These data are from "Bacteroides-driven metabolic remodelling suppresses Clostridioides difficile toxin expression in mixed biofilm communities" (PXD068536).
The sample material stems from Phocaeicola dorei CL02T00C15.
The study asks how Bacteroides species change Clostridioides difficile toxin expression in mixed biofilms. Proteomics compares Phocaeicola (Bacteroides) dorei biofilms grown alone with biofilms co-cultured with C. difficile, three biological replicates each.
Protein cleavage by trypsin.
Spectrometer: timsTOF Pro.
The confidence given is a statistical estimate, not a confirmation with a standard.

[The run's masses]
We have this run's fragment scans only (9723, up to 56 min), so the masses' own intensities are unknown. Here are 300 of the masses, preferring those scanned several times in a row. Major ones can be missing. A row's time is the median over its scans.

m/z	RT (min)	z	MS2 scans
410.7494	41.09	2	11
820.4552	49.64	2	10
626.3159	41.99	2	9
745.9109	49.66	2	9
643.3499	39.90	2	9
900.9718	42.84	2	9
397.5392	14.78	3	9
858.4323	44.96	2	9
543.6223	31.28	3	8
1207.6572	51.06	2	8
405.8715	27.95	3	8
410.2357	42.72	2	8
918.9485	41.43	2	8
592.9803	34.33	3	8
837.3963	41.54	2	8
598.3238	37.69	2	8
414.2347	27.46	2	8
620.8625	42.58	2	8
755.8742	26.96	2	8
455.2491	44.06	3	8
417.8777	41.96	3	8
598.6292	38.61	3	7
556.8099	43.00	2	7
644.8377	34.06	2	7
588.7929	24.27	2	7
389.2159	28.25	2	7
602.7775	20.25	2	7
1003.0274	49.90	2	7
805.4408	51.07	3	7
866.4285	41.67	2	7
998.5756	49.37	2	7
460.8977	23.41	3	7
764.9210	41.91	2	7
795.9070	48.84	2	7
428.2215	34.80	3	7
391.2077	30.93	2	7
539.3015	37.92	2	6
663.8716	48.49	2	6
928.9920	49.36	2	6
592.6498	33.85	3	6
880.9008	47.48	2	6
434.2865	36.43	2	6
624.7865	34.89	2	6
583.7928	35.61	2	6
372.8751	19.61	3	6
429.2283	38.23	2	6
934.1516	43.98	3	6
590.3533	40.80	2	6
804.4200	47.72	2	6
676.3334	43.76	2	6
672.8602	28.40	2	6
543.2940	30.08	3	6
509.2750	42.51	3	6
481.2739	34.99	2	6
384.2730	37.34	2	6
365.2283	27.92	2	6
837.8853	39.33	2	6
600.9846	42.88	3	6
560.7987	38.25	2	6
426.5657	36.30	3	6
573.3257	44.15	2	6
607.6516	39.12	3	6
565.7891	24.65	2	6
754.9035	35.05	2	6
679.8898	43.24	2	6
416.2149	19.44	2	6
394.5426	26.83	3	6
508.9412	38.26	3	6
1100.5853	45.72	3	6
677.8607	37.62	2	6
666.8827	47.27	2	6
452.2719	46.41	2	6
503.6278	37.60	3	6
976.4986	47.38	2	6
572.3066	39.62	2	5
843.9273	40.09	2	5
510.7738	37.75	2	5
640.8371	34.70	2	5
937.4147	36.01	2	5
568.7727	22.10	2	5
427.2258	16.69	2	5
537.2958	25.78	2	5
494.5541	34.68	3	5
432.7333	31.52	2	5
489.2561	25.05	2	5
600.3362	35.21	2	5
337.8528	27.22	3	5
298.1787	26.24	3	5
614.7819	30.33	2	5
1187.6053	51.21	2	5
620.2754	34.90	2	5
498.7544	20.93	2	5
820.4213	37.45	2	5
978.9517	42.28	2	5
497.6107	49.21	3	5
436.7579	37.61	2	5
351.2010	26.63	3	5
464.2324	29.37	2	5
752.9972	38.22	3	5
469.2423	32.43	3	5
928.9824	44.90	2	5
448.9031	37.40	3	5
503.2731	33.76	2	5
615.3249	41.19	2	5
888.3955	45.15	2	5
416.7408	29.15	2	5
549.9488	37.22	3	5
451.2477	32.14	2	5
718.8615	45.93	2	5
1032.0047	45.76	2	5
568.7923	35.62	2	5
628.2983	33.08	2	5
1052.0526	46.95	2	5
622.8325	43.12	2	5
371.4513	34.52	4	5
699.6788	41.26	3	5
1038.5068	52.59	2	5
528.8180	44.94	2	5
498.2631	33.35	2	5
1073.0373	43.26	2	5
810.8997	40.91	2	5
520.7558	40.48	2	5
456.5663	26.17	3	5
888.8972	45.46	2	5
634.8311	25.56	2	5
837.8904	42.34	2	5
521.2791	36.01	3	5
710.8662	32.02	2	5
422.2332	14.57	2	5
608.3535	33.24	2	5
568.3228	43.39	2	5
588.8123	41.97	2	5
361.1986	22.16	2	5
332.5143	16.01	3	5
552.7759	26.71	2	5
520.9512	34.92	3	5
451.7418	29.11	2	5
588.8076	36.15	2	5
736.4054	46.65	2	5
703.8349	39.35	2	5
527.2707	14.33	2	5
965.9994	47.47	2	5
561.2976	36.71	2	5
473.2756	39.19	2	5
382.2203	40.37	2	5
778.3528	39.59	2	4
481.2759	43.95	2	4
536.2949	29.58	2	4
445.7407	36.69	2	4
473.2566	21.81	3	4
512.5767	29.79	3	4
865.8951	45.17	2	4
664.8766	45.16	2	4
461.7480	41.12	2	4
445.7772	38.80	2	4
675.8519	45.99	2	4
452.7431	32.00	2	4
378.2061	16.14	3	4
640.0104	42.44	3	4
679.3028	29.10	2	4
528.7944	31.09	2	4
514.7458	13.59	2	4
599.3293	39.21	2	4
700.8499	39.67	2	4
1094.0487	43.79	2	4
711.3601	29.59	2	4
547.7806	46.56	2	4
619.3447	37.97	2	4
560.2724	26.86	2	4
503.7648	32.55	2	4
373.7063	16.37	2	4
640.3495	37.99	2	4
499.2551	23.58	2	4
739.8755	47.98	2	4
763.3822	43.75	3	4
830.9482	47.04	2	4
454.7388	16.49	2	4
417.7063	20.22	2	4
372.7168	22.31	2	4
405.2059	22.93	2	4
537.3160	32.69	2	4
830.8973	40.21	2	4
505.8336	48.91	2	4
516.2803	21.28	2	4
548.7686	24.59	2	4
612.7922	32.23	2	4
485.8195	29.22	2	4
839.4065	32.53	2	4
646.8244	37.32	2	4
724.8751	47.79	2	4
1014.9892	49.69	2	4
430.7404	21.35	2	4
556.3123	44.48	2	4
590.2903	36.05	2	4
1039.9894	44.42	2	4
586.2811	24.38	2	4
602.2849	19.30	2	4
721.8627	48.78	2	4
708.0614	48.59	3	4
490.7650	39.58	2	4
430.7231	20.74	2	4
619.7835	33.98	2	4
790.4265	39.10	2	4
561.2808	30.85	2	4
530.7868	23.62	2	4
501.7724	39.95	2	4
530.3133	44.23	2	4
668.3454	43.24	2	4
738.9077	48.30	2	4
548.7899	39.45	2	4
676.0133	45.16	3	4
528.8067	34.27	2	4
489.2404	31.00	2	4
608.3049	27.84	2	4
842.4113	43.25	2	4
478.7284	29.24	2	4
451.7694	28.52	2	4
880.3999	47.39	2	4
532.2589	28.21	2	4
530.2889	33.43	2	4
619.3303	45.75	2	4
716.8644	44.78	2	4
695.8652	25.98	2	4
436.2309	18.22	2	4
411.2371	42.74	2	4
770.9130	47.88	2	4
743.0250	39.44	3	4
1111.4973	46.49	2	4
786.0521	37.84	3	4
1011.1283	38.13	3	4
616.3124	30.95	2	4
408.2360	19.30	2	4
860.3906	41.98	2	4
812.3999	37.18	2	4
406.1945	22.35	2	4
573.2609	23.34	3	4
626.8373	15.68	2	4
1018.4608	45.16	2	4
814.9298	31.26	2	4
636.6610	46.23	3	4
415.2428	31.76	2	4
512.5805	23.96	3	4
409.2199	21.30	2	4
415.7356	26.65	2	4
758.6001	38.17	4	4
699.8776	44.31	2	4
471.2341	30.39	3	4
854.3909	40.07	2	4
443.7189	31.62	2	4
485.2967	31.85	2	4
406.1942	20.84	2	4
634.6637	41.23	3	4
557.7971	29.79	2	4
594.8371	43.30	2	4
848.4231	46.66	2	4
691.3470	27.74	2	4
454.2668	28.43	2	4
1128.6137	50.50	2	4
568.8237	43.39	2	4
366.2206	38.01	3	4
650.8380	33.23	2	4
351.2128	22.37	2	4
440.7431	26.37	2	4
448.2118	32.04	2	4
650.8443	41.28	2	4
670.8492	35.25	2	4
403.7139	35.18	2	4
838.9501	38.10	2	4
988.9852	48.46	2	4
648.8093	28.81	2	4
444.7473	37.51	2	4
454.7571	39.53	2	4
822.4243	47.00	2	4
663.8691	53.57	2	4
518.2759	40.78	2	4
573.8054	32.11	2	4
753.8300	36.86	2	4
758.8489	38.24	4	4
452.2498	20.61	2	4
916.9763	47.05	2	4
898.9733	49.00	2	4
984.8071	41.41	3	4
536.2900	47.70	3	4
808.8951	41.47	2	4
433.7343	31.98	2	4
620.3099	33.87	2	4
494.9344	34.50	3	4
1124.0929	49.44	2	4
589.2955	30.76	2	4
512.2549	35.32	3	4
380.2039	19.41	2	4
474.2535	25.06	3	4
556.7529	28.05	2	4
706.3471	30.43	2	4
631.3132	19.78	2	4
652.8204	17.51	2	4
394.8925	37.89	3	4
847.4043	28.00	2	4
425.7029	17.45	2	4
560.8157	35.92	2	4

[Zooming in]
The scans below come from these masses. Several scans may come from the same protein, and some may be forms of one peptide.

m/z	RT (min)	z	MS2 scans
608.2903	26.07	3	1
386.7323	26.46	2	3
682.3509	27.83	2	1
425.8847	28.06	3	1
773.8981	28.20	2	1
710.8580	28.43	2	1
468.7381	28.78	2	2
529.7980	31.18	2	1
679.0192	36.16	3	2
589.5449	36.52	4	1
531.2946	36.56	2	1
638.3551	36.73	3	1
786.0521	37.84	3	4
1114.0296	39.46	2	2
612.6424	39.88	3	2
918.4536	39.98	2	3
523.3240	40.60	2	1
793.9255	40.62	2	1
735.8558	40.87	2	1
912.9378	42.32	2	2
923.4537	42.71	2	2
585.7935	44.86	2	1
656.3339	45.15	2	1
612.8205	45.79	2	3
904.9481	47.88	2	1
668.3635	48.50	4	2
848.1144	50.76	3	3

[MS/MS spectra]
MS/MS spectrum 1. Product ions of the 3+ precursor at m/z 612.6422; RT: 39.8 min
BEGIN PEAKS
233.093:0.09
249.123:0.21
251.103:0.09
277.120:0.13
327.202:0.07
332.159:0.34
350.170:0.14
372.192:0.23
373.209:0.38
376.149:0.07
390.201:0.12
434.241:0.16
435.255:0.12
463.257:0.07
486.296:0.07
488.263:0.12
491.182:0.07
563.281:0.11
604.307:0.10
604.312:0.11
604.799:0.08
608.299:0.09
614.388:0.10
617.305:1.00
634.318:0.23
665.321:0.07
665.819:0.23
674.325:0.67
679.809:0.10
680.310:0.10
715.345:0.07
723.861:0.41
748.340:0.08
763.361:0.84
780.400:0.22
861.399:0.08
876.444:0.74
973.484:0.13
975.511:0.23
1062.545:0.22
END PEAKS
Explained peaks:
- a2, 249.123
- b2, 277.120
- int. IVN, 327.202
- b3-H2O, 372.192
- y3, 373.209
- int. PYD, 376.149
- b3, 390.201
- y4, 486.296
- y10-H2O(2+), 608.299
- y5, 614.388
- y10(2+), 617.305
- y11-H2O(2+), 665.321
- y11-NH3(2+), 665.819
- y11(2+), 674.325
- y12-NH3(2+), 715.345
- y12(2+), 723.861
- y13(2+), 780.400
- y8, 973.484
Likeliest peptide: EFIVNPYDDEKLPEK
Estimated probability: 0.99
Could also be: nothing close

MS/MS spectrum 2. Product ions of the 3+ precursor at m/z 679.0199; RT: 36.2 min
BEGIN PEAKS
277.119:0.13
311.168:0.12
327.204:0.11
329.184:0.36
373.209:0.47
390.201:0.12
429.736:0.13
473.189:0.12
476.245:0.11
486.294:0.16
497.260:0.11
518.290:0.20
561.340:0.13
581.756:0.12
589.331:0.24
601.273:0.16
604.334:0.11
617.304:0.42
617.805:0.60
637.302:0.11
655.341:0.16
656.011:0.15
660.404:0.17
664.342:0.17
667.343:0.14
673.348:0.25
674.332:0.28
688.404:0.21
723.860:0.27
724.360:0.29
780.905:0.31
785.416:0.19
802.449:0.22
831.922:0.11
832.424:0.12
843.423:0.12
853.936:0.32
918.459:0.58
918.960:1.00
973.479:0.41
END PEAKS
Compared with scan 1, this peptide measures about 199.13 Da heavier. Recurring here: that scan's y3, y4, y8, y10(2+), y11(2+) and y12(2+). Moved by the same mass: that scan's b2 to 476.245 (b4 here), b3 to 589.331 (b5 here).
Explained peaks:
- int. EF, 277.119
- b3-H2O, 311.168
- int. IVN, 327.204
- b3, 329.184
- y3, 373.209
- int. EFI, 390.201
- y7(2+), 429.736
- b4, 476.245
- y4, 486.294
- a5, 561.340
- b5, 589.331
- y10(2+), 617.304
- y10(2+) 13C, 617.805
- y16(3+), 655.341
- prec-NH3(3+), 673.348
- y11(2+), 674.332
- b6, 688.404
- y12(2+), 723.860
- y12(2+) 13C, 724.360
- b7-NH3, 785.416
- b7, 802.449
- b14(2+), 831.922
- b14(2+) 13C, 832.424
- y14(2+), 853.936
- y15(2+), 918.459
- y15(2+) 13C, 918.960
- y8, 973.479
Likeliest peptide: AKEFIVNPYDDEKLPEK
Estimated probability: 0.99
Could also be: nothing close

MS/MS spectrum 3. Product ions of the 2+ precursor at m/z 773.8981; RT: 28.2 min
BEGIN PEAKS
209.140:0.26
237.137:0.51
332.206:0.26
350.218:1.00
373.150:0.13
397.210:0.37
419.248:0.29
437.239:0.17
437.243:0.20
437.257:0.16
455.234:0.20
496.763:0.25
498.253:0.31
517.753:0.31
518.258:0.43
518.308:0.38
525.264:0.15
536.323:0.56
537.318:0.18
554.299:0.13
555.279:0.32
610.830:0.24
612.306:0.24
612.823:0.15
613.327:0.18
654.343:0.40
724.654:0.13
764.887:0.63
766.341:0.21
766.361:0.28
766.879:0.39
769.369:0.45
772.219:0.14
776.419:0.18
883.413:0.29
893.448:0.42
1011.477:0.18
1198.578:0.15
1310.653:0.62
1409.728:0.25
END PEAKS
Explained peaks:
- a2, 209.140
- b2, 237.137
- b3-H2O, 332.206
- b3, 350.218
- y3, 397.210
- b4-H2O, 419.248
- b4, 437.257
- b9(2+), 496.763
- y4, 498.253
- b5-H2O, 518.308
- b10(2+), 525.264
- b5, 536.323
- y5, 555.279
- y6, 654.343
- prec-H2O(2+), 764.887
- y7, 769.369
- y8, 883.413
- b8, 893.448
- y9, 1011.477
- y12, 1310.653
- y13, 1409.728
Likeliest peptide: HVISVQNDVGTSYK
Estimated probability: 0.99
Could also be: nothing close

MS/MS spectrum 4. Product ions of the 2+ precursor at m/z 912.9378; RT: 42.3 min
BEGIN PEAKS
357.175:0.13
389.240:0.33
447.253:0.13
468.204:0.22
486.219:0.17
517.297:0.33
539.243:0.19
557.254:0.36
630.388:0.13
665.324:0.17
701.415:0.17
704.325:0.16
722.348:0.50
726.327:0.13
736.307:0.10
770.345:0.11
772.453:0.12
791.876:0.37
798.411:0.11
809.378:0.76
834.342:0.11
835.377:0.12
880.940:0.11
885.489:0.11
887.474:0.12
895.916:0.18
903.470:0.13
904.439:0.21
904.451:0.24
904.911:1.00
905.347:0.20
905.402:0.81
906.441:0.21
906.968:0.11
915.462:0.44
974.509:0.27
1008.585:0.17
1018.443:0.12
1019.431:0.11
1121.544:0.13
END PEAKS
Explained peaks:
- b3, 357.175
- y3, 389.240
- b4-H2O, 468.204
- b4, 486.219
- y4, 517.297
- b5-H2O, 539.243
- b5, 557.254
- y5, 630.388
- y6, 701.415
- b6, 704.325
- y13-NH3(2+), 726.327
- y7, 772.453
- y14(2+), 791.876
- b7-NH3, 834.342
- prec-CH4SO(2+), 880.940
- y8, 887.474
- y9, 974.509
- y10, 1121.544
Likeliest peptide: ELNEAFM(+15.99)SDAALQIEK
Estimated probability: 0.99
Could also be: nothing close

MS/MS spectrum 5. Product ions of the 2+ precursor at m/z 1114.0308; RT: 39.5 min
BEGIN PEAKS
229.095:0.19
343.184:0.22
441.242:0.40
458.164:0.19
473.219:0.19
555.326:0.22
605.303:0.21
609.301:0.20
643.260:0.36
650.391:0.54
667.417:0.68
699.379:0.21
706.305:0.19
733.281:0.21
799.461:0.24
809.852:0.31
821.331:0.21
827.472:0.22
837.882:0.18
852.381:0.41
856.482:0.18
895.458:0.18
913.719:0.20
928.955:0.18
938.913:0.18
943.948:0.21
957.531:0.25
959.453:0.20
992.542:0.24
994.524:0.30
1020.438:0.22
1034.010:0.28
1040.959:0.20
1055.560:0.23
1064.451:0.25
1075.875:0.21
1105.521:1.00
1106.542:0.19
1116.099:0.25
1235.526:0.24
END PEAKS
Explained peaks:
- b2, 229.095
- b4, 441.242
- y5, 609.301
- b6-NH3, 650.391
- b6, 667.417
- y6-NH3, 706.305
- int. PDENYN, 733.281
- y7, 852.381
- b9, 992.542
- b19(2+), 1040.959
- y9, 1064.451
- prec-NH3(2+), 1105.521
- y11, 1235.526
Likeliest peptide: NNIVLLMGHGNPDENYNANK
Estimated probability: 0.90
Could also be: nothing close

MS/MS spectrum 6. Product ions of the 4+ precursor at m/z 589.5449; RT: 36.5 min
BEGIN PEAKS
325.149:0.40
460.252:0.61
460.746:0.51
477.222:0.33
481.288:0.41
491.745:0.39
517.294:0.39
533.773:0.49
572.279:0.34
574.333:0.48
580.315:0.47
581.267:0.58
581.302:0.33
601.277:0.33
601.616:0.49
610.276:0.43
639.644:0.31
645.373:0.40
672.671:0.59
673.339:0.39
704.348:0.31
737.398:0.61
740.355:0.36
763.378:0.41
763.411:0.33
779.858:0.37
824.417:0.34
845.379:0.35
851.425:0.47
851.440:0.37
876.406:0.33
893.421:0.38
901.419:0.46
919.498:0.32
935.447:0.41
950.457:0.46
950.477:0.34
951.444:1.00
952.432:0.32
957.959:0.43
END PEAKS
Explained peaks:
- b3-NH3, 325.149
- y5, 574.333
- y16(3+), 601.277
- y16(3+) 13C, 601.616
- y6, 737.398
- y7, 851.440
- y16(2+), 901.419
- y17(2+), 957.959
Likeliest peptide: NNIVLLMGHGNPDENYNANKK
Estimated probability: 0.90
Could also be: nothing close

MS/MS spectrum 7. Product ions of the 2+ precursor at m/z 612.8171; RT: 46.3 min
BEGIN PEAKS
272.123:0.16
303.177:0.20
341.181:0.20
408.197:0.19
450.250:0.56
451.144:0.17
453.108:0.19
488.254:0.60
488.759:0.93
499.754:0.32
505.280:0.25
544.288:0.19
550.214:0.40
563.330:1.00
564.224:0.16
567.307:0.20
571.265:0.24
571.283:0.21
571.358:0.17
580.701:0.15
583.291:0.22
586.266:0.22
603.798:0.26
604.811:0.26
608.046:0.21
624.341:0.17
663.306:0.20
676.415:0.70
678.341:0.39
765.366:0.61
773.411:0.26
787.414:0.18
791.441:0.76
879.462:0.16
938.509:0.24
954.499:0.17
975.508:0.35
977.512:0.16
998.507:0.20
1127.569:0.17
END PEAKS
Explained peaks:
- y8(2+), 488.254
- y8(2+) 13C, 488.759
- prec-NH3(2+), 603.798
- y5, 678.341
- y6, 765.366
- y8, 975.508
Likeliest peptide: FTPISPWGYR isolated at M+1
Estimated probability: 0.75
Could also be: nothing close

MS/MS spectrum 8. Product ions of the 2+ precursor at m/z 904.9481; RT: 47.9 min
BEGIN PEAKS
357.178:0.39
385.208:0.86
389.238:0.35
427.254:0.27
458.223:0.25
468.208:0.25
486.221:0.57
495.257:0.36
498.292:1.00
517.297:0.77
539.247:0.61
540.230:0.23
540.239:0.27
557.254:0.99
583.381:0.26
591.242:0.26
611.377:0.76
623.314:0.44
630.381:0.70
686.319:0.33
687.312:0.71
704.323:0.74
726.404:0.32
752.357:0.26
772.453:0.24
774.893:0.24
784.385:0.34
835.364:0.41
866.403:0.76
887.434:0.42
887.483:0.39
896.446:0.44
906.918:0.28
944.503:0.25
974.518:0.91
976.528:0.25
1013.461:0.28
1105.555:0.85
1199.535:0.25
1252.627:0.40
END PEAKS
Against scan 4, the neutral mass is about 15.98 Da lighter. Recurring here: scan 4's b5, b6, y3, y4, y5, y7, y8 and y9. Shifted by that mass: that scan's y10 to 1105.555.
Explained peaks:
- b3, 357.178
- y3, 389.238
- a4, 458.223
- b4-H2O, 468.208
- b4, 486.221
- y4, 517.297
- b5-H2O, 539.247
- b5-NH3, 540.230
- b5, 557.254
- y5, 630.381
- b6-H2O, 686.319
- b6, 704.323
- y7, 772.453
- b7, 835.364
- y8, 887.483
- y9, 974.518
- y10, 1105.555
- y11, 1252.627
Likeliest peptide: ELNEAFMSDAALQIEK
Estimated probability: 0.99
Could also be: nothing close
Another precursor seems to contribute: LAAEIIDAFNEQGGAYK, charge 2, m/z 905.46; its peaks: b4 385.208, y5 495.257, b5 498.292, b6 611.377, y6 623.314, b7 726.404, y7 752.357, y8 866.403, b9 944.503, y9 1013.461, y11 1199.535

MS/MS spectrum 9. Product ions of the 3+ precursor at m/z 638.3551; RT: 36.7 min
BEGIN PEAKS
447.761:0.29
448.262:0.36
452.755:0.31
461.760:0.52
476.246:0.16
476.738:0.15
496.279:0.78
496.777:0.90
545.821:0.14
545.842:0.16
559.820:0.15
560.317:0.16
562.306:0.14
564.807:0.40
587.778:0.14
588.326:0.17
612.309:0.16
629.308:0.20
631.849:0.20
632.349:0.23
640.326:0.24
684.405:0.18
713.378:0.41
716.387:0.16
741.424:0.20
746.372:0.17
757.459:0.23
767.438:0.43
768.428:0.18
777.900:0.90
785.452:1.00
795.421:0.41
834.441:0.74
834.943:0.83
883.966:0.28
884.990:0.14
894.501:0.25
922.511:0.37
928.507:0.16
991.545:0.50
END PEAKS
Explained peaks:
- b8-H2O(2+), 452.755
- b8(2+), 461.760
- y9(2+), 496.279
- y9(2+) 13C, 496.777
- b10(2+), 559.820
- b10(2+) 13C, 560.317
- y10(2+), 564.807
- b11(2+), 588.326
- b12(2+), 631.849
- prec-H2O(3+), 632.349
- b6, 684.405
- b13(2+), 713.378
- a7, 757.459
- b7-H2O, 767.438
- b7-NH3, 768.428
- b14(2+), 777.900
- b7, 785.452
- y7, 795.421
- b15(2+), 834.441
- y15-NH3(2+), 834.943
- y8, 894.501
- b8, 922.511
- y9, 991.545
Likeliest peptide: RAELLTTHPVGSYELVK
Estimated probability: 0.99
Could also be: nothing close

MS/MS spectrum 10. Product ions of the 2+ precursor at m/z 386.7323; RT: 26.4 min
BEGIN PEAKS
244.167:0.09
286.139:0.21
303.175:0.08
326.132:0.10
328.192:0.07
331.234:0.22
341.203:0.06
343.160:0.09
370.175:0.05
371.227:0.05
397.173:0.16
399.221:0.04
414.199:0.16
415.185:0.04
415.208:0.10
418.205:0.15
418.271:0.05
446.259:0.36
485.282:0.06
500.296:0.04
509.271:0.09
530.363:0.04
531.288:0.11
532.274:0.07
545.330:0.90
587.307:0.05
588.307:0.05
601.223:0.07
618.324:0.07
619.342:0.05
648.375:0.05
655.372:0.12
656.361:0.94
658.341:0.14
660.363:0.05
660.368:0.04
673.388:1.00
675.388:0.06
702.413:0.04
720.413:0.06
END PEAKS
Explained peaks:
- int. VDA, 286.139
- y6-H2O(2+), 328.192
- y3, 331.234
- int. QVD, 343.160
- int. VDAL, 399.221
- int. QVDA, 414.199
- y4, 446.259
- y5, 545.330
- y6-H2O, 655.372
- y6-NH3, 656.361
- y6, 673.388
Likeliest peptide: VQVDALK
Estimated probability: 0.80
Could also be: nothing close

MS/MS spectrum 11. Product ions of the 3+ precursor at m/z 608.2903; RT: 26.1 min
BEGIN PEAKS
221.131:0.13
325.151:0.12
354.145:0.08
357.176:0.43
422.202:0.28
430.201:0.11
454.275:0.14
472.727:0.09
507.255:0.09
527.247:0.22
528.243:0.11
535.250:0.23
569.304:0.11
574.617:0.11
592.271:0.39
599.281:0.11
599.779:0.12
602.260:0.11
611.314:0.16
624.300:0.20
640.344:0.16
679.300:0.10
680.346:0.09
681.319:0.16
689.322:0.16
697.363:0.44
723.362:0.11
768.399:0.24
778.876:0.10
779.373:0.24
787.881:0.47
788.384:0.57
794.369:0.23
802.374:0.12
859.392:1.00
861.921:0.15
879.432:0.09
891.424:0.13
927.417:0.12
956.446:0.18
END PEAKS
Explained peaks:
- a2, 221.131
- int. IDQ, 357.176
- y4, 454.275
- b9(2+), 528.243
- y5, 569.304
- b11(2+), 592.271
- b5, 602.260
- y12(2+), 611.314
- y6, 640.344
- y7, 697.363
- y14(2+), 723.362
- y8, 768.399
- y15-H2O(2+), 778.876
- y15-NH3(2+), 779.373
- y15(2+), 787.881
- y15(2+) 13C, 788.384
- y9-NH3, 879.432
- b8, 927.417
Likeliest peptide: TFESHPIDQAGADHGIK
Estimated probability: 0.90
Could also be: nothing close

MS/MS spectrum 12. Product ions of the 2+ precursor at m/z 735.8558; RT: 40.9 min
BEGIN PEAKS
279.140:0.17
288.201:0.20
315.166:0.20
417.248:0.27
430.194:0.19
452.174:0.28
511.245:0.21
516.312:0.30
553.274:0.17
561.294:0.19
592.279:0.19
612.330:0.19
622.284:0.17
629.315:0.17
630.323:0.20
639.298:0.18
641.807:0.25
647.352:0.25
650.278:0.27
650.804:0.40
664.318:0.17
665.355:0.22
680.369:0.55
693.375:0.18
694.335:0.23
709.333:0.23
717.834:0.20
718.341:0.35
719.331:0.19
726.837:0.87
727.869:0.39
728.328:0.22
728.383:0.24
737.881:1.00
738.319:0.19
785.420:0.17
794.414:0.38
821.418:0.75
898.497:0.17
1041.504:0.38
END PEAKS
Explained peaks:
- y2, 288.201
- b4, 315.166
- y3, 417.248
- b5, 430.194
- y4, 516.312
- y11(2+), 622.284
- y5-NH3, 630.323
- y5, 647.352
- b7, 650.278
- y12(2+), 650.804
- prec-H2O(2+), 726.837
- y7, 821.418
- y9, 1041.504
Likeliest peptide: GIGSDGYSSMVELR
Estimated probability: 0.90
Could also be: nothing close

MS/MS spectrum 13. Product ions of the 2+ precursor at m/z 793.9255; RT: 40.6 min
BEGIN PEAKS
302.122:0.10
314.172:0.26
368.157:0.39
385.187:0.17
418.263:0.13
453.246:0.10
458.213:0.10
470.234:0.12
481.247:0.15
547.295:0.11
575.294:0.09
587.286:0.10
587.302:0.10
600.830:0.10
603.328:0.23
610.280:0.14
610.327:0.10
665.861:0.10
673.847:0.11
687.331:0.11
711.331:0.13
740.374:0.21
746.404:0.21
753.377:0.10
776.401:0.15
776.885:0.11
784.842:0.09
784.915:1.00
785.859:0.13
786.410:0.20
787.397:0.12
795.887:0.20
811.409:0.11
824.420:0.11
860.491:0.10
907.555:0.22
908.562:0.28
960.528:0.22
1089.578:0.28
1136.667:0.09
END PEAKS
Explained peaks:
- int. AEL, 314.172
- b3-NH3, 368.157
- b3, 385.187
- y4, 418.263
- b4-NH3, 481.247
- b5-NH3, 610.280
- y12(2+), 665.861
- b6-NH3, 711.331
- y7, 746.404
- prec-H2O(2+), 784.915
- b7-NH3, 824.420
- y9, 960.528
- y10, 1089.578
Likeliest peptide: QQQIETLQAELASK
Estimated probability: 0.90
Could also be: nothing close

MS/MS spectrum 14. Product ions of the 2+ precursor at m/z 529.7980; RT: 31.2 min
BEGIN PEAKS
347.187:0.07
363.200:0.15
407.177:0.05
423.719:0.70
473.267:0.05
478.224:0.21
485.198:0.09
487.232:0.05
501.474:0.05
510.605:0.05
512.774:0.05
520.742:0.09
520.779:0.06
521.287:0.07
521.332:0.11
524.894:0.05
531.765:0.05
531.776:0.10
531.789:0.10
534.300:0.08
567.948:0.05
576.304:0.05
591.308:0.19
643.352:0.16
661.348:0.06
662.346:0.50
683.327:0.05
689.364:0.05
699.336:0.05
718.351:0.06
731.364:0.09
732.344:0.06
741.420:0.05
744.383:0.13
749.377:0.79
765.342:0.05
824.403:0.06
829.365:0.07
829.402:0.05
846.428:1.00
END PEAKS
Explained peaks:
- y3, 363.200
- y8(2+), 423.719
- y4, 478.224
- y5, 591.308
- y6, 662.346
- y7-H2O, 731.364
- y7-NH3, 732.344
- y7, 749.377
- y8-NH3, 829.402
- y8, 846.428
Likeliest peptide: LVPSALDSTR
Estimated probability: 0.98
Could also be: nothing close

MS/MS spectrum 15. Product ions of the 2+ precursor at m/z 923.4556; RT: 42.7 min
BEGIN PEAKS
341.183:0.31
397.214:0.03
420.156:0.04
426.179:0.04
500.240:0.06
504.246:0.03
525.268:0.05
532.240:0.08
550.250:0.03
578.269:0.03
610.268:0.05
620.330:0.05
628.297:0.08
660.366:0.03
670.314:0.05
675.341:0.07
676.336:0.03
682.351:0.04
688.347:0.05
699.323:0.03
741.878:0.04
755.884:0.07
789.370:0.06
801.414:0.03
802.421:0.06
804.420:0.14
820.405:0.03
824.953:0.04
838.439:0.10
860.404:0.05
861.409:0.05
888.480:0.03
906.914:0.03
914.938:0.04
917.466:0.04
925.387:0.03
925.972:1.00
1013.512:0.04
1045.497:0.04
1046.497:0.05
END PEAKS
Explained peaks:
- b4, 525.268
- y6, 578.269
- b5-H2O, 670.314
- y7, 675.341
- b5, 688.347
- y8, 789.370
- b6, 801.414
- y9, 860.404
- prec-NH3(2+), 914.938
- y11, 1045.497
- y11 13C, 1046.497
Likeliest peptide: IFYTYINAANPTGDASK
Estimated probability: 0.90
Could also be: nothing close

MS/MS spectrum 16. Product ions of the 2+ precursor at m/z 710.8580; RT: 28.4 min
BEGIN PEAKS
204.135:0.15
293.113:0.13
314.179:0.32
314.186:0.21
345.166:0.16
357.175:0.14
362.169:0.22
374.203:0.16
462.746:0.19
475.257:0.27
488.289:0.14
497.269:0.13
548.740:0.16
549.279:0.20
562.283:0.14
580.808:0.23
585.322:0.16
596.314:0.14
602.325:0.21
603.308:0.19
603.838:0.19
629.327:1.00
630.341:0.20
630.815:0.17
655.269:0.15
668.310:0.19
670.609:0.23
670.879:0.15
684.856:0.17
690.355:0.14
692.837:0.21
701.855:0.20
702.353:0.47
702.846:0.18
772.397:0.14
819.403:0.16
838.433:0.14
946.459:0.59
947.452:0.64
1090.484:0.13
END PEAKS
Explained peaks:
- y2, 204.135
- y3-H2O, 314.186
- b3, 362.169
- b4, 475.257
- y5, 488.289
- b5, 562.283
- y11(2+), 580.808
- y6, 602.325
- y12(2+), 629.327
- b6, 690.355
- prec-H2O(2+), 701.855
- prec-NH3(2+), 702.353
- b7, 819.403
- y9, 946.459
Likeliest peptide: YPTISQENGVQGK
Estimated probability: 0.99
Could also be: nothing close

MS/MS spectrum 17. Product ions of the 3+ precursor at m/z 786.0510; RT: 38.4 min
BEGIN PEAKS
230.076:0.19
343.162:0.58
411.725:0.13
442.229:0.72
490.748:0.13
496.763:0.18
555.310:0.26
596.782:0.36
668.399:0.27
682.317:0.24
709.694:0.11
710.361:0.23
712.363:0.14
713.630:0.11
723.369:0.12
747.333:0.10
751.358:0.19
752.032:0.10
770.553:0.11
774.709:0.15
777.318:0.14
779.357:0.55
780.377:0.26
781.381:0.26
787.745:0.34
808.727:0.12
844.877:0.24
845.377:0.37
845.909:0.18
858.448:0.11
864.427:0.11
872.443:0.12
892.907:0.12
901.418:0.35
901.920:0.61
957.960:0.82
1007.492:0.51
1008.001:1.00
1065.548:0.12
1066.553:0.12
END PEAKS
Explained peaks:
- b2, 230.076
- b3, 343.162
- b4, 442.229
- y8(2+), 490.748
- b5, 555.310
- y10(2+), 596.782
- b6, 668.399
- y12(2+), 682.317
- y19(3+), 709.694
- y14(2+), 779.357
- prec-NH3(3+), 780.377
- y15(2+), 844.877
- y15(2+) 13C, 845.377
- y16-NH3(2+), 892.907
- y16(2+), 901.418
- y16(2+) 13C, 901.920
- y17(2+), 957.960
- y18(2+), 1007.492
- y18(2+) 13C, 1008.001
Likeliest peptide: N(+0.98)NIVLLMGHGNPDENYNANKK
Estimated probability: 0.65
Could also be: NN(+0.98)IVLLMGHGNPDENYNANKK (0.25)

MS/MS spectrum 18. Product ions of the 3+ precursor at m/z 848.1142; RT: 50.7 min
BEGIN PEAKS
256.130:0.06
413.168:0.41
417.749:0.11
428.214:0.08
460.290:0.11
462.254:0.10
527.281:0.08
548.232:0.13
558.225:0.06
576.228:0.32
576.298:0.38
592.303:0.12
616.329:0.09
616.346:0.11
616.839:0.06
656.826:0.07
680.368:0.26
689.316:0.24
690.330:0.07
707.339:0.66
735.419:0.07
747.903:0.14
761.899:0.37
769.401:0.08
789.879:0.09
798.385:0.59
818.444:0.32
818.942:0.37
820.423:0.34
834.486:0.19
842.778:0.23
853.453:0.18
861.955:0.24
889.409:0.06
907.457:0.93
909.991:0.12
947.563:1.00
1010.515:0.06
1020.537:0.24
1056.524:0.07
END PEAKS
Explained peaks:
- int. PGEE, 413.168
- b8(2+), 417.749
- y4, 462.254
- int. PGEEY, 576.228
- y5, 576.298
- y10(2+), 592.303
- y11(2+), 656.826
- b13(2+), 680.368
- int. PGEEYL, 689.316
- y6, 707.339
- b7, 735.419
- b14(2+), 761.899
- y14-NH3(2+), 789.879
- y14(2+), 798.385
- b15(2+), 818.444
- b15(2+) 13C, 818.942
- y7, 820.423
- b8, 834.486
- b16-NH3(2+), 853.453
- b16(2+), 861.955
- y8, 907.457
- b17-NH3(2+), 909.991
- b9, 947.563
- y9, 1020.537
Likeliest peptide: VAVQSLHVIPGEEYLSLMNTDVK
Estimated probability: 0.99
Could also be: nothing close

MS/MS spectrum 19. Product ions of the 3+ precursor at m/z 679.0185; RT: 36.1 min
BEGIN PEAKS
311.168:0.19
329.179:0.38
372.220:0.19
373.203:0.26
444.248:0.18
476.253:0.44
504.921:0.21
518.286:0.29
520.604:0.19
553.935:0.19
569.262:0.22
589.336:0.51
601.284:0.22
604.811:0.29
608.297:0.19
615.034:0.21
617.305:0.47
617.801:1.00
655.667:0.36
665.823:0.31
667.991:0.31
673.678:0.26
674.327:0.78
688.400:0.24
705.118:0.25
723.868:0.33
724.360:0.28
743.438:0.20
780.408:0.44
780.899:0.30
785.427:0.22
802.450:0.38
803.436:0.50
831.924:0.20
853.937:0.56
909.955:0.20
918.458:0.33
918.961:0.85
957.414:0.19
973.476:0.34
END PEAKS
The same precursor as scan 2 and at about the same time. Recurring here: scan 2's b14(2+), y3, y8, y10(2+), y11(2+), y12(2+), y14(2+) and y15(2+).
Explained peaks:
- b3-H2O, 311.168
- b3, 329.179
- y6(2+), 372.220
- y3, 373.203
- b4, 476.253
- b5, 589.336
- y10-H2O(2+), 608.297
- y10(2+), 617.305
- y11-NH3(2+), 665.823
- y11(2+), 674.327
- b6, 688.400
- y12(2+), 723.868
- y6, 743.438
- y13(2+), 780.408
- b7-NH3, 785.427
- b7, 802.450
- b14(2+), 831.924
- y14(2+), 853.937
- y15-NH3(2+), 909.955
- y15(2+), 918.458
- y8, 973.476
Likeliest peptide: AKEFIVNPYDDEKLPEK
Estimated probability: 0.99
Could also be: nothing close

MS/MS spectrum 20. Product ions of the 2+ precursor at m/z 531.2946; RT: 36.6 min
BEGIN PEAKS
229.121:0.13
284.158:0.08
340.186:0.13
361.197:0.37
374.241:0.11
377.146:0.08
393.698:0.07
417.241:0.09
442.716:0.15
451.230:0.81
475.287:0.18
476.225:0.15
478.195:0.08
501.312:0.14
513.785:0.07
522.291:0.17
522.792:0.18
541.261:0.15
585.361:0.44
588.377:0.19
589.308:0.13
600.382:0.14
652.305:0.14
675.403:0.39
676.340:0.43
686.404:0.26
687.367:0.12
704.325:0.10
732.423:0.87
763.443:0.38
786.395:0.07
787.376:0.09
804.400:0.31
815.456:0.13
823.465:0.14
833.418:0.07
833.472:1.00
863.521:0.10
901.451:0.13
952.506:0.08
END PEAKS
Explained peaks:
- b2, 229.121
- y3, 374.241
- y8(2+), 417.241
- y4, 475.287
- prec-H2O(2+), 522.291
- prec-NH3(2+), 522.792
- y5, 588.377
- y6, 675.403
- y7, 732.423
- y8-H2O, 815.456
- y8, 833.472
Likeliest peptide: DLTGSITNIK
Estimated probability: 0.99
Could also be: nothing close

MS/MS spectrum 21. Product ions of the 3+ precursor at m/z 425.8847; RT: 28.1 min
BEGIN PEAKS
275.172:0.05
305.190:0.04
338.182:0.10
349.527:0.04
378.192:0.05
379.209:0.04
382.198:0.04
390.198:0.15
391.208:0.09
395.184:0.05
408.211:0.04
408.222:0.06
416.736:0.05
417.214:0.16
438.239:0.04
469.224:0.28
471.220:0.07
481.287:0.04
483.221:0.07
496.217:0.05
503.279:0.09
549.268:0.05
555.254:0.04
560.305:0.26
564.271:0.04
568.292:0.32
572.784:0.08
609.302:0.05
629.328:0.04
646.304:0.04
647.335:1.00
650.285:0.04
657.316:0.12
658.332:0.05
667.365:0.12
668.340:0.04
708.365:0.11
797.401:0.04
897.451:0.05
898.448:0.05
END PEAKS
Explained peaks:
- y2, 338.182
- b3, 379.209
- y6-NH3(2+), 390.198
- y3, 469.224
- int. QHTE, 496.217
- y4, 568.292
- y9-H2O(2+), 572.784
- b5, 609.302
- y5, 667.365
- b6, 708.365
- y7, 897.451
- y7 13C, 898.448
Likeliest peptide: IQHTEVVMYR
Estimated probability: 0.90
Could also be: nothing close

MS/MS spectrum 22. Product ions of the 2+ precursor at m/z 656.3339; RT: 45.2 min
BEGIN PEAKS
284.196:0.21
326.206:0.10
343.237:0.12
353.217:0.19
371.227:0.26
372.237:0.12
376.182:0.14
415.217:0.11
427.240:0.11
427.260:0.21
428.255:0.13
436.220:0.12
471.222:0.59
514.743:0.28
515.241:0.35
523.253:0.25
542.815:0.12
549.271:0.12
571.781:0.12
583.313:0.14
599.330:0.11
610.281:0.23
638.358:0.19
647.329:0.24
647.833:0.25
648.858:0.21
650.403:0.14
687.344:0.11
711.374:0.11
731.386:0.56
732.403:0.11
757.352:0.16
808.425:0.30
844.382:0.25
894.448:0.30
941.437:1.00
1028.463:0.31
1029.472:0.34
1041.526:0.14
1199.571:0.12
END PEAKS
Explained peaks:
- b3, 284.196
- b4-H2O, 353.217
- b4, 371.227
- y3, 376.182
- y8(2+), 471.222
- y9(2+), 514.743
- y9(2+) 13C, 515.241
- y4, 523.253
- y5, 610.281
- prec-H2O(2+), 647.329
- prec-H2O(2+) 13C, 647.833
- y6, 757.352
- y7, 844.382
- y8, 941.437
- y9, 1028.463
- y9 13C, 1029.472
Likeliest peptide: IGLSPSFSFNDK
Estimated probability: 0.99
Could also be: nothing close

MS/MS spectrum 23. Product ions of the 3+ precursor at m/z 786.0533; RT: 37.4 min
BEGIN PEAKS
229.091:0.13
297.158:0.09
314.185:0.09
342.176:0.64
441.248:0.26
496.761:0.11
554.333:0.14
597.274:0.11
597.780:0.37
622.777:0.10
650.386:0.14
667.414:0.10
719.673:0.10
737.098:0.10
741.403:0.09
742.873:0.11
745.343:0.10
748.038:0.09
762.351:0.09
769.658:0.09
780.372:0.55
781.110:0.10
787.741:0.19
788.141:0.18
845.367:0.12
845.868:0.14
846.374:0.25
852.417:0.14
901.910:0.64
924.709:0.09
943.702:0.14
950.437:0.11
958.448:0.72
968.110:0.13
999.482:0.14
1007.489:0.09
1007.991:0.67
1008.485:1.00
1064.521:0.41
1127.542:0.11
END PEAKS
Explained peaks:
- b2, 229.091
- a3, 314.185
- b3, 342.176
- b4, 441.248
- b9(2+), 496.761
- b5, 554.333
- y10(2+), 597.274
- b6-NH3, 650.386
- b6, 667.414
- y20(3+), 748.038
- prec-NH3(3+), 780.372
- y15(2+), 845.367
- y15(2+) 13C, 845.868
- y15(2+) 13C2, 846.374
- y7, 852.417
- y16(2+), 901.910
- y17(2+), 958.448
- y18-NH3(2+), 999.482
- y18(2+), 1007.991
- y18(2+) 13C, 1008.485
- y19(2+), 1064.521
Likeliest peptide: NNIVLLMGHGNPDENYNAN(+0.98)KK
Estimated probability: 0.35
Could also be: NNIVLLMGHGNPDENYN(+0.98)ANKK (0.30); NNIVLLMGHGNPDEN(+0.98)YNANKK (0.20)

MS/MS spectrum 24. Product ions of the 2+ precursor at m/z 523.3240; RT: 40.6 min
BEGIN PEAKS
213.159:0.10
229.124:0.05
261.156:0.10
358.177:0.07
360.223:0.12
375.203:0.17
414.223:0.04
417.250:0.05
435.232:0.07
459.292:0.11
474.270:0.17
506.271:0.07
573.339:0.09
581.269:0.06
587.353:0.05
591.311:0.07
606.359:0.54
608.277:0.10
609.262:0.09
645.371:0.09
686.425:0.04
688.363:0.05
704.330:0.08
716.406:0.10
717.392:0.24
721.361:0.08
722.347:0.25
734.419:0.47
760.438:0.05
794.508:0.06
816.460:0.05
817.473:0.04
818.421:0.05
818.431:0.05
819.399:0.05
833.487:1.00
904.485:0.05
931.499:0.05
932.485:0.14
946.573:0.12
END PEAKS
Explained peaks:
- b2, 213.159
- y2, 261.156
- y3, 360.223
- int. VQF, 375.203
- y7(2+), 417.250
- y4, 459.292
- int. VQFV, 474.270
- b5, 587.353
- y5, 606.359
- b6, 686.425
- y6-NH3, 717.392
- y6, 734.419
- y7-NH3, 816.460
- y7, 833.487
- y8, 946.573
Likeliest peptide: VIVQFVVNK
Estimated probability: 0.99
Could also be: nothing close

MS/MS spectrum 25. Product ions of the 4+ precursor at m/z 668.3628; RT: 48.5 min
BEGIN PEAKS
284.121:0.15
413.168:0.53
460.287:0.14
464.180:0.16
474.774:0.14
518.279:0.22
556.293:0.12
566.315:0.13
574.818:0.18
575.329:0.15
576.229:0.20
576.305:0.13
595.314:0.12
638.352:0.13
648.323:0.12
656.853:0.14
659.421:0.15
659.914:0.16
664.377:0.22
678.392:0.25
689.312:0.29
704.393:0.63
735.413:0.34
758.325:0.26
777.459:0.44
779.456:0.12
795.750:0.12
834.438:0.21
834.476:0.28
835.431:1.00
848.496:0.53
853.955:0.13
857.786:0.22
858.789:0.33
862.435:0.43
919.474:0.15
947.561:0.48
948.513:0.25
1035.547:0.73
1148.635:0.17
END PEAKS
Compared with scan 18, the neutral mass is about 128.10 Da heavier. Shared peaks include scan 18's b7, b8 and b9. Shifted by that mass: that scan's y5 to 704.393 (y6 here), y6 to 835.431 (y7 here), y7 to 948.513 (y8 here), y8 to 1035.547 (y9 here), y9 to 1148.635 (y10 here).
Explained peaks:
- int. PGE, 284.121
- int. PGEE, 413.168
- y9(2+), 518.279
- y10-NH3(2+), 566.315
- y10(2+), 574.818
- int. PGEEY, 576.229
- int. PGEEYL, 689.312
- y6, 704.393
- b7, 735.413
- b8, 834.476
- y7, 835.431
- y23(3+), 857.786
- y15(2+), 862.435
- b9, 947.561
- y8, 948.513
- y9, 1035.547
- y10, 1148.635
Likeliest peptide: VAVQSLHVIPGEEYLSLMNTDVKK
Estimated probability: 0.90
Could also be: nothing close

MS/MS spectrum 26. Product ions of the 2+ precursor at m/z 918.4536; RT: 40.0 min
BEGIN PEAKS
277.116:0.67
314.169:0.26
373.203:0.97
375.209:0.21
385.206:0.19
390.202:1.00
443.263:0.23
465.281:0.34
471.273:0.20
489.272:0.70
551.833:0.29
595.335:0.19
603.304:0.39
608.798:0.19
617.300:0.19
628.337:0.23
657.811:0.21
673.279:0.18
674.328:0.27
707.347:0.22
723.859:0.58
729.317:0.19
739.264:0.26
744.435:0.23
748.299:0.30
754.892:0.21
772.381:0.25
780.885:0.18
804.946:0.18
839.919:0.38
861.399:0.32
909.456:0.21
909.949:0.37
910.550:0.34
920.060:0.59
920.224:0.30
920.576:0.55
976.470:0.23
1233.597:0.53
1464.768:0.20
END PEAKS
The same neutral mass as scan 1, at another charge and at about the same time. The peaks in common include that scan's b2, b3, y3, y10(2+), y11(2+) and y12(2+).
Explained peaks:
- b2, 277.116
- y3, 373.203
- b3, 390.202
- b4, 489.272
- b5, 603.304
- y10-NH3(2+), 608.798
- y10(2+), 617.300
- y11(2+), 674.328
- y12(2+), 723.859
- b13-NH3(2+), 772.381
- b13(2+), 780.885
- prec-H2O(2+), 909.456
- prec-NH3(2+), 909.949
- y10, 1233.597
Likeliest peptide: EFIVNPYDDEKLPEK
Estimated probability: 0.90
Could also be: nothing close

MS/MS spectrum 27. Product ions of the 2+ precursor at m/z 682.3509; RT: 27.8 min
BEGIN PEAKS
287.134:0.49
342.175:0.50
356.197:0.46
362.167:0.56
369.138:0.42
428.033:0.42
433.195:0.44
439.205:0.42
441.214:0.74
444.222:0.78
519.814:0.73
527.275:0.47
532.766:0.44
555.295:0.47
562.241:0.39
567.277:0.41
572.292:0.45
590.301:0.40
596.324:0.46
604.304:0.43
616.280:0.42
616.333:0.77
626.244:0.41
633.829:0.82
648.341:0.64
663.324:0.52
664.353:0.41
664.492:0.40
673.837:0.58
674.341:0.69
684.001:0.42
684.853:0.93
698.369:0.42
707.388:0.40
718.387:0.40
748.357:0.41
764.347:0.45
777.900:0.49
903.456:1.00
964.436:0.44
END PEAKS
Explained peaks:
- b3, 362.167
- y6, 616.333
- prec-NH3(2+), 673.837
- prec-NH3(2+) 13C, 674.341
- b7, 748.357
- y9, 903.456
Likeliest peptide: YPTVSAEQGVQGK
Estimated probability: 0.90
Could also be: nothing close

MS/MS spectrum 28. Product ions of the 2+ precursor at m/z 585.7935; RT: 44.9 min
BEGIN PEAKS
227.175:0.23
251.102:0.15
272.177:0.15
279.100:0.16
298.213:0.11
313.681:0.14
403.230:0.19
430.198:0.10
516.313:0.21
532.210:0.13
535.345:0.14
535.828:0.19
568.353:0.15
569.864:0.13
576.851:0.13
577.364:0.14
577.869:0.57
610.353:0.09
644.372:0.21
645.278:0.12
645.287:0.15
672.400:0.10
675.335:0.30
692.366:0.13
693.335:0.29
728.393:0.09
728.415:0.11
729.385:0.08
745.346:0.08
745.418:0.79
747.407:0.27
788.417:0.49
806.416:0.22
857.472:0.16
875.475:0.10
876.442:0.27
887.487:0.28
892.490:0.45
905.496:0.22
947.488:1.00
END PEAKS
Explained peaks:
- a2, 251.102
- b2, 279.100
- y5-H2O(2+), 313.681
- y3, 403.230
- y4, 516.313
- y5, 644.372
- y6-NH3, 728.393
- y6, 745.418
- y7, 892.490
Likeliest peptide: DYFTQIDIR
Estimated probability: 0.99
Could also be: nothing close

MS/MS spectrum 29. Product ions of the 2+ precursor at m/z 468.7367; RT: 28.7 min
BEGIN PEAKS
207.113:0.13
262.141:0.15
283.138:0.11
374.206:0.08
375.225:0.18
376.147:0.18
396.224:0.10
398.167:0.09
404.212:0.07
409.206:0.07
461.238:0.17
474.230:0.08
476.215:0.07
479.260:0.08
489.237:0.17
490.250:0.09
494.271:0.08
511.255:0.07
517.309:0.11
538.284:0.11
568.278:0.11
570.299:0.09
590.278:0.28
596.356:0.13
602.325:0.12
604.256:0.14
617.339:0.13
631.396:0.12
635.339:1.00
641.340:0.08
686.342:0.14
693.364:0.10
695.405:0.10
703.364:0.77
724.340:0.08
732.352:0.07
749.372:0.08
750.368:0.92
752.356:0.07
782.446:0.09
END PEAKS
Explained peaks:
- y2, 262.141
- int. PYL, 374.206
- y3, 375.225
- int. DPYL, 489.237
- y4, 538.284
- y5-H2O, 617.339
- y5, 635.339
- y6-H2O, 732.352
- y6, 750.368
Likeliest peptide: SVDPYLDK
Estimated probability: 0.99
Could also be: nothing close

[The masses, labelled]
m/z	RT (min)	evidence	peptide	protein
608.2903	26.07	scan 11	TFESHPIDQAGADHGIK	Heme-binding protein (A0A4R4H8T5)
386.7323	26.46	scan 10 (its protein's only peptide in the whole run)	VQVDALK (uncertain)	DEAD-box ATP-dependent RNA helicase RhpA (A0A5M5ZPK3), if the peptide is right (rests on one peptide)
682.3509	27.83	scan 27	YPTVSAEQGVQGK	a variant or close relative of TonB family protein (A0A5C6L939)
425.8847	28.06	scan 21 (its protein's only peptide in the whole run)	IQHTEVVMYR	Uroporphyrinogen-III synthase (A0A5C6LG73) (rests on one peptide)
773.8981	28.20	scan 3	HVISVQNDVGTSYK	Biopolymer transporter ExbD (A0A076IW69)
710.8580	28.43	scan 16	YPTISQENGVQGK	TonB family protein (A0A5C6L939)
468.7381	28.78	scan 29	SVDPYLDK	TonB family protein (A0A5C6L939)
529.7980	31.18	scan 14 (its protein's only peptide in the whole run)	LVPSALDSTR	DUF6249 domain-containing protein (A0A6L3IUH7) (rests on one peptide)
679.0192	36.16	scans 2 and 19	AKEFIVNPYDDEKLPEK	Biopolymer transporter ExbD (A0A076IW69)
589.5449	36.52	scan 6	NNIVLLMGHGNPDENYNANKK	Heme-binding protein (A0A4R4H8T5)
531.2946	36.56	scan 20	DLTGSITNIK	TonB-dependent receptor (A0A6L3IW14)
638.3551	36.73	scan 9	RAELLTTHPVGSYELVK	Chromosome segregation protein SMC (A0A076J094)
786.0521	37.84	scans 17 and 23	N(+0.98)NIVLLMGHGNPDENYNANKK (site uncertain)	Heme-binding protein (A0A4R4H8T5)
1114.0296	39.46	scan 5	NNIVLLMGHGNPDENYNANK	Heme-binding protein (A0A4R4H8T5)
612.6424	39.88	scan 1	EFIVNPYDDEKLPEK	Biopolymer transporter ExbD (A0A076IW69)
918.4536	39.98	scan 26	EFIVNPYDDEKLPEK	Biopolymer transporter ExbD (A0A076IW69)
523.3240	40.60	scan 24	VIVQFVVNK	TonB family protein (A0A5C6L939)
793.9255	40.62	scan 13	QQQIETLQAELASK	Chromosome segregation protein SMC (A0A076J094)
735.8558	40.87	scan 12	GIGSDGYSSMVELR	LptE family protein (A0A076ILQ2)
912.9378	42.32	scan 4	ELNEAFM(+15.99)SDAALQIEK	Histone H1 (A0A076J7J6)
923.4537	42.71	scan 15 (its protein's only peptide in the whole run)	IFYTYINAANPTGDASK	NigD-like C-terminal domain-containing protein (A0A5C6LE21) (rests on one peptide)
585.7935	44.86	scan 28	DYFTQIDIR	Chromosome segregation protein SMC (A0A076J094)
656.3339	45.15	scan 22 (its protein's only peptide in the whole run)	IGLSPSFSFNDK	Outer membrane protein beta-barrel domain-containing protein (A0A6L3ILD1) (rests on one peptide)
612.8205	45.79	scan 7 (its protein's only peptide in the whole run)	FTPISPWGYR isolated at M+1 (uncertain)	Outer membrane protein beta-barrel domain-containing protein (A0A6L3ILD1), if the peptide is right (rests on one peptide)
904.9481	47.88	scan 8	ELNEAFMSDAALQIEK	Histone H1 (A0A076J7J6)
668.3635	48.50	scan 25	VAVQSLHVIPGEEYLSLMNTDVKK	Heme-binding protein (A0A4R4H8T5)
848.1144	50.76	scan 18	VAVQSLHVIPGEEYLSLMNTDVK	Heme-binding protein (A0A4R4H8T5)

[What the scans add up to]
- Scans 1, 2, 3, 19 and 26: 3 peptides of Biopolymer transporter ExbD (CE91St7_22830, A0A076IW69). These scans cover residues 91-107 and 124-137 of its 196 residues.
- Scans 5, 6, 11, 17, 18, 23 and 25: 5 peptides of Heme-binding protein (E1I98_05670, A0A4R4H8T5). These scans cover residues 122-145, 189-209 and 340-356 of its 398 residues.
- Scans 9, 13 and 28: 3 peptides of Chromosome segregation protein SMC (CE91St7_21040, A0A076J094). These scans cover residues 134-147, 219-227 and 238-254 of its 282 residues.
- Scans 16, 24, 27 and 29: 4 peptides of TonB family protein (FSA04_08155, A0A5C6L939) or of its close relatives.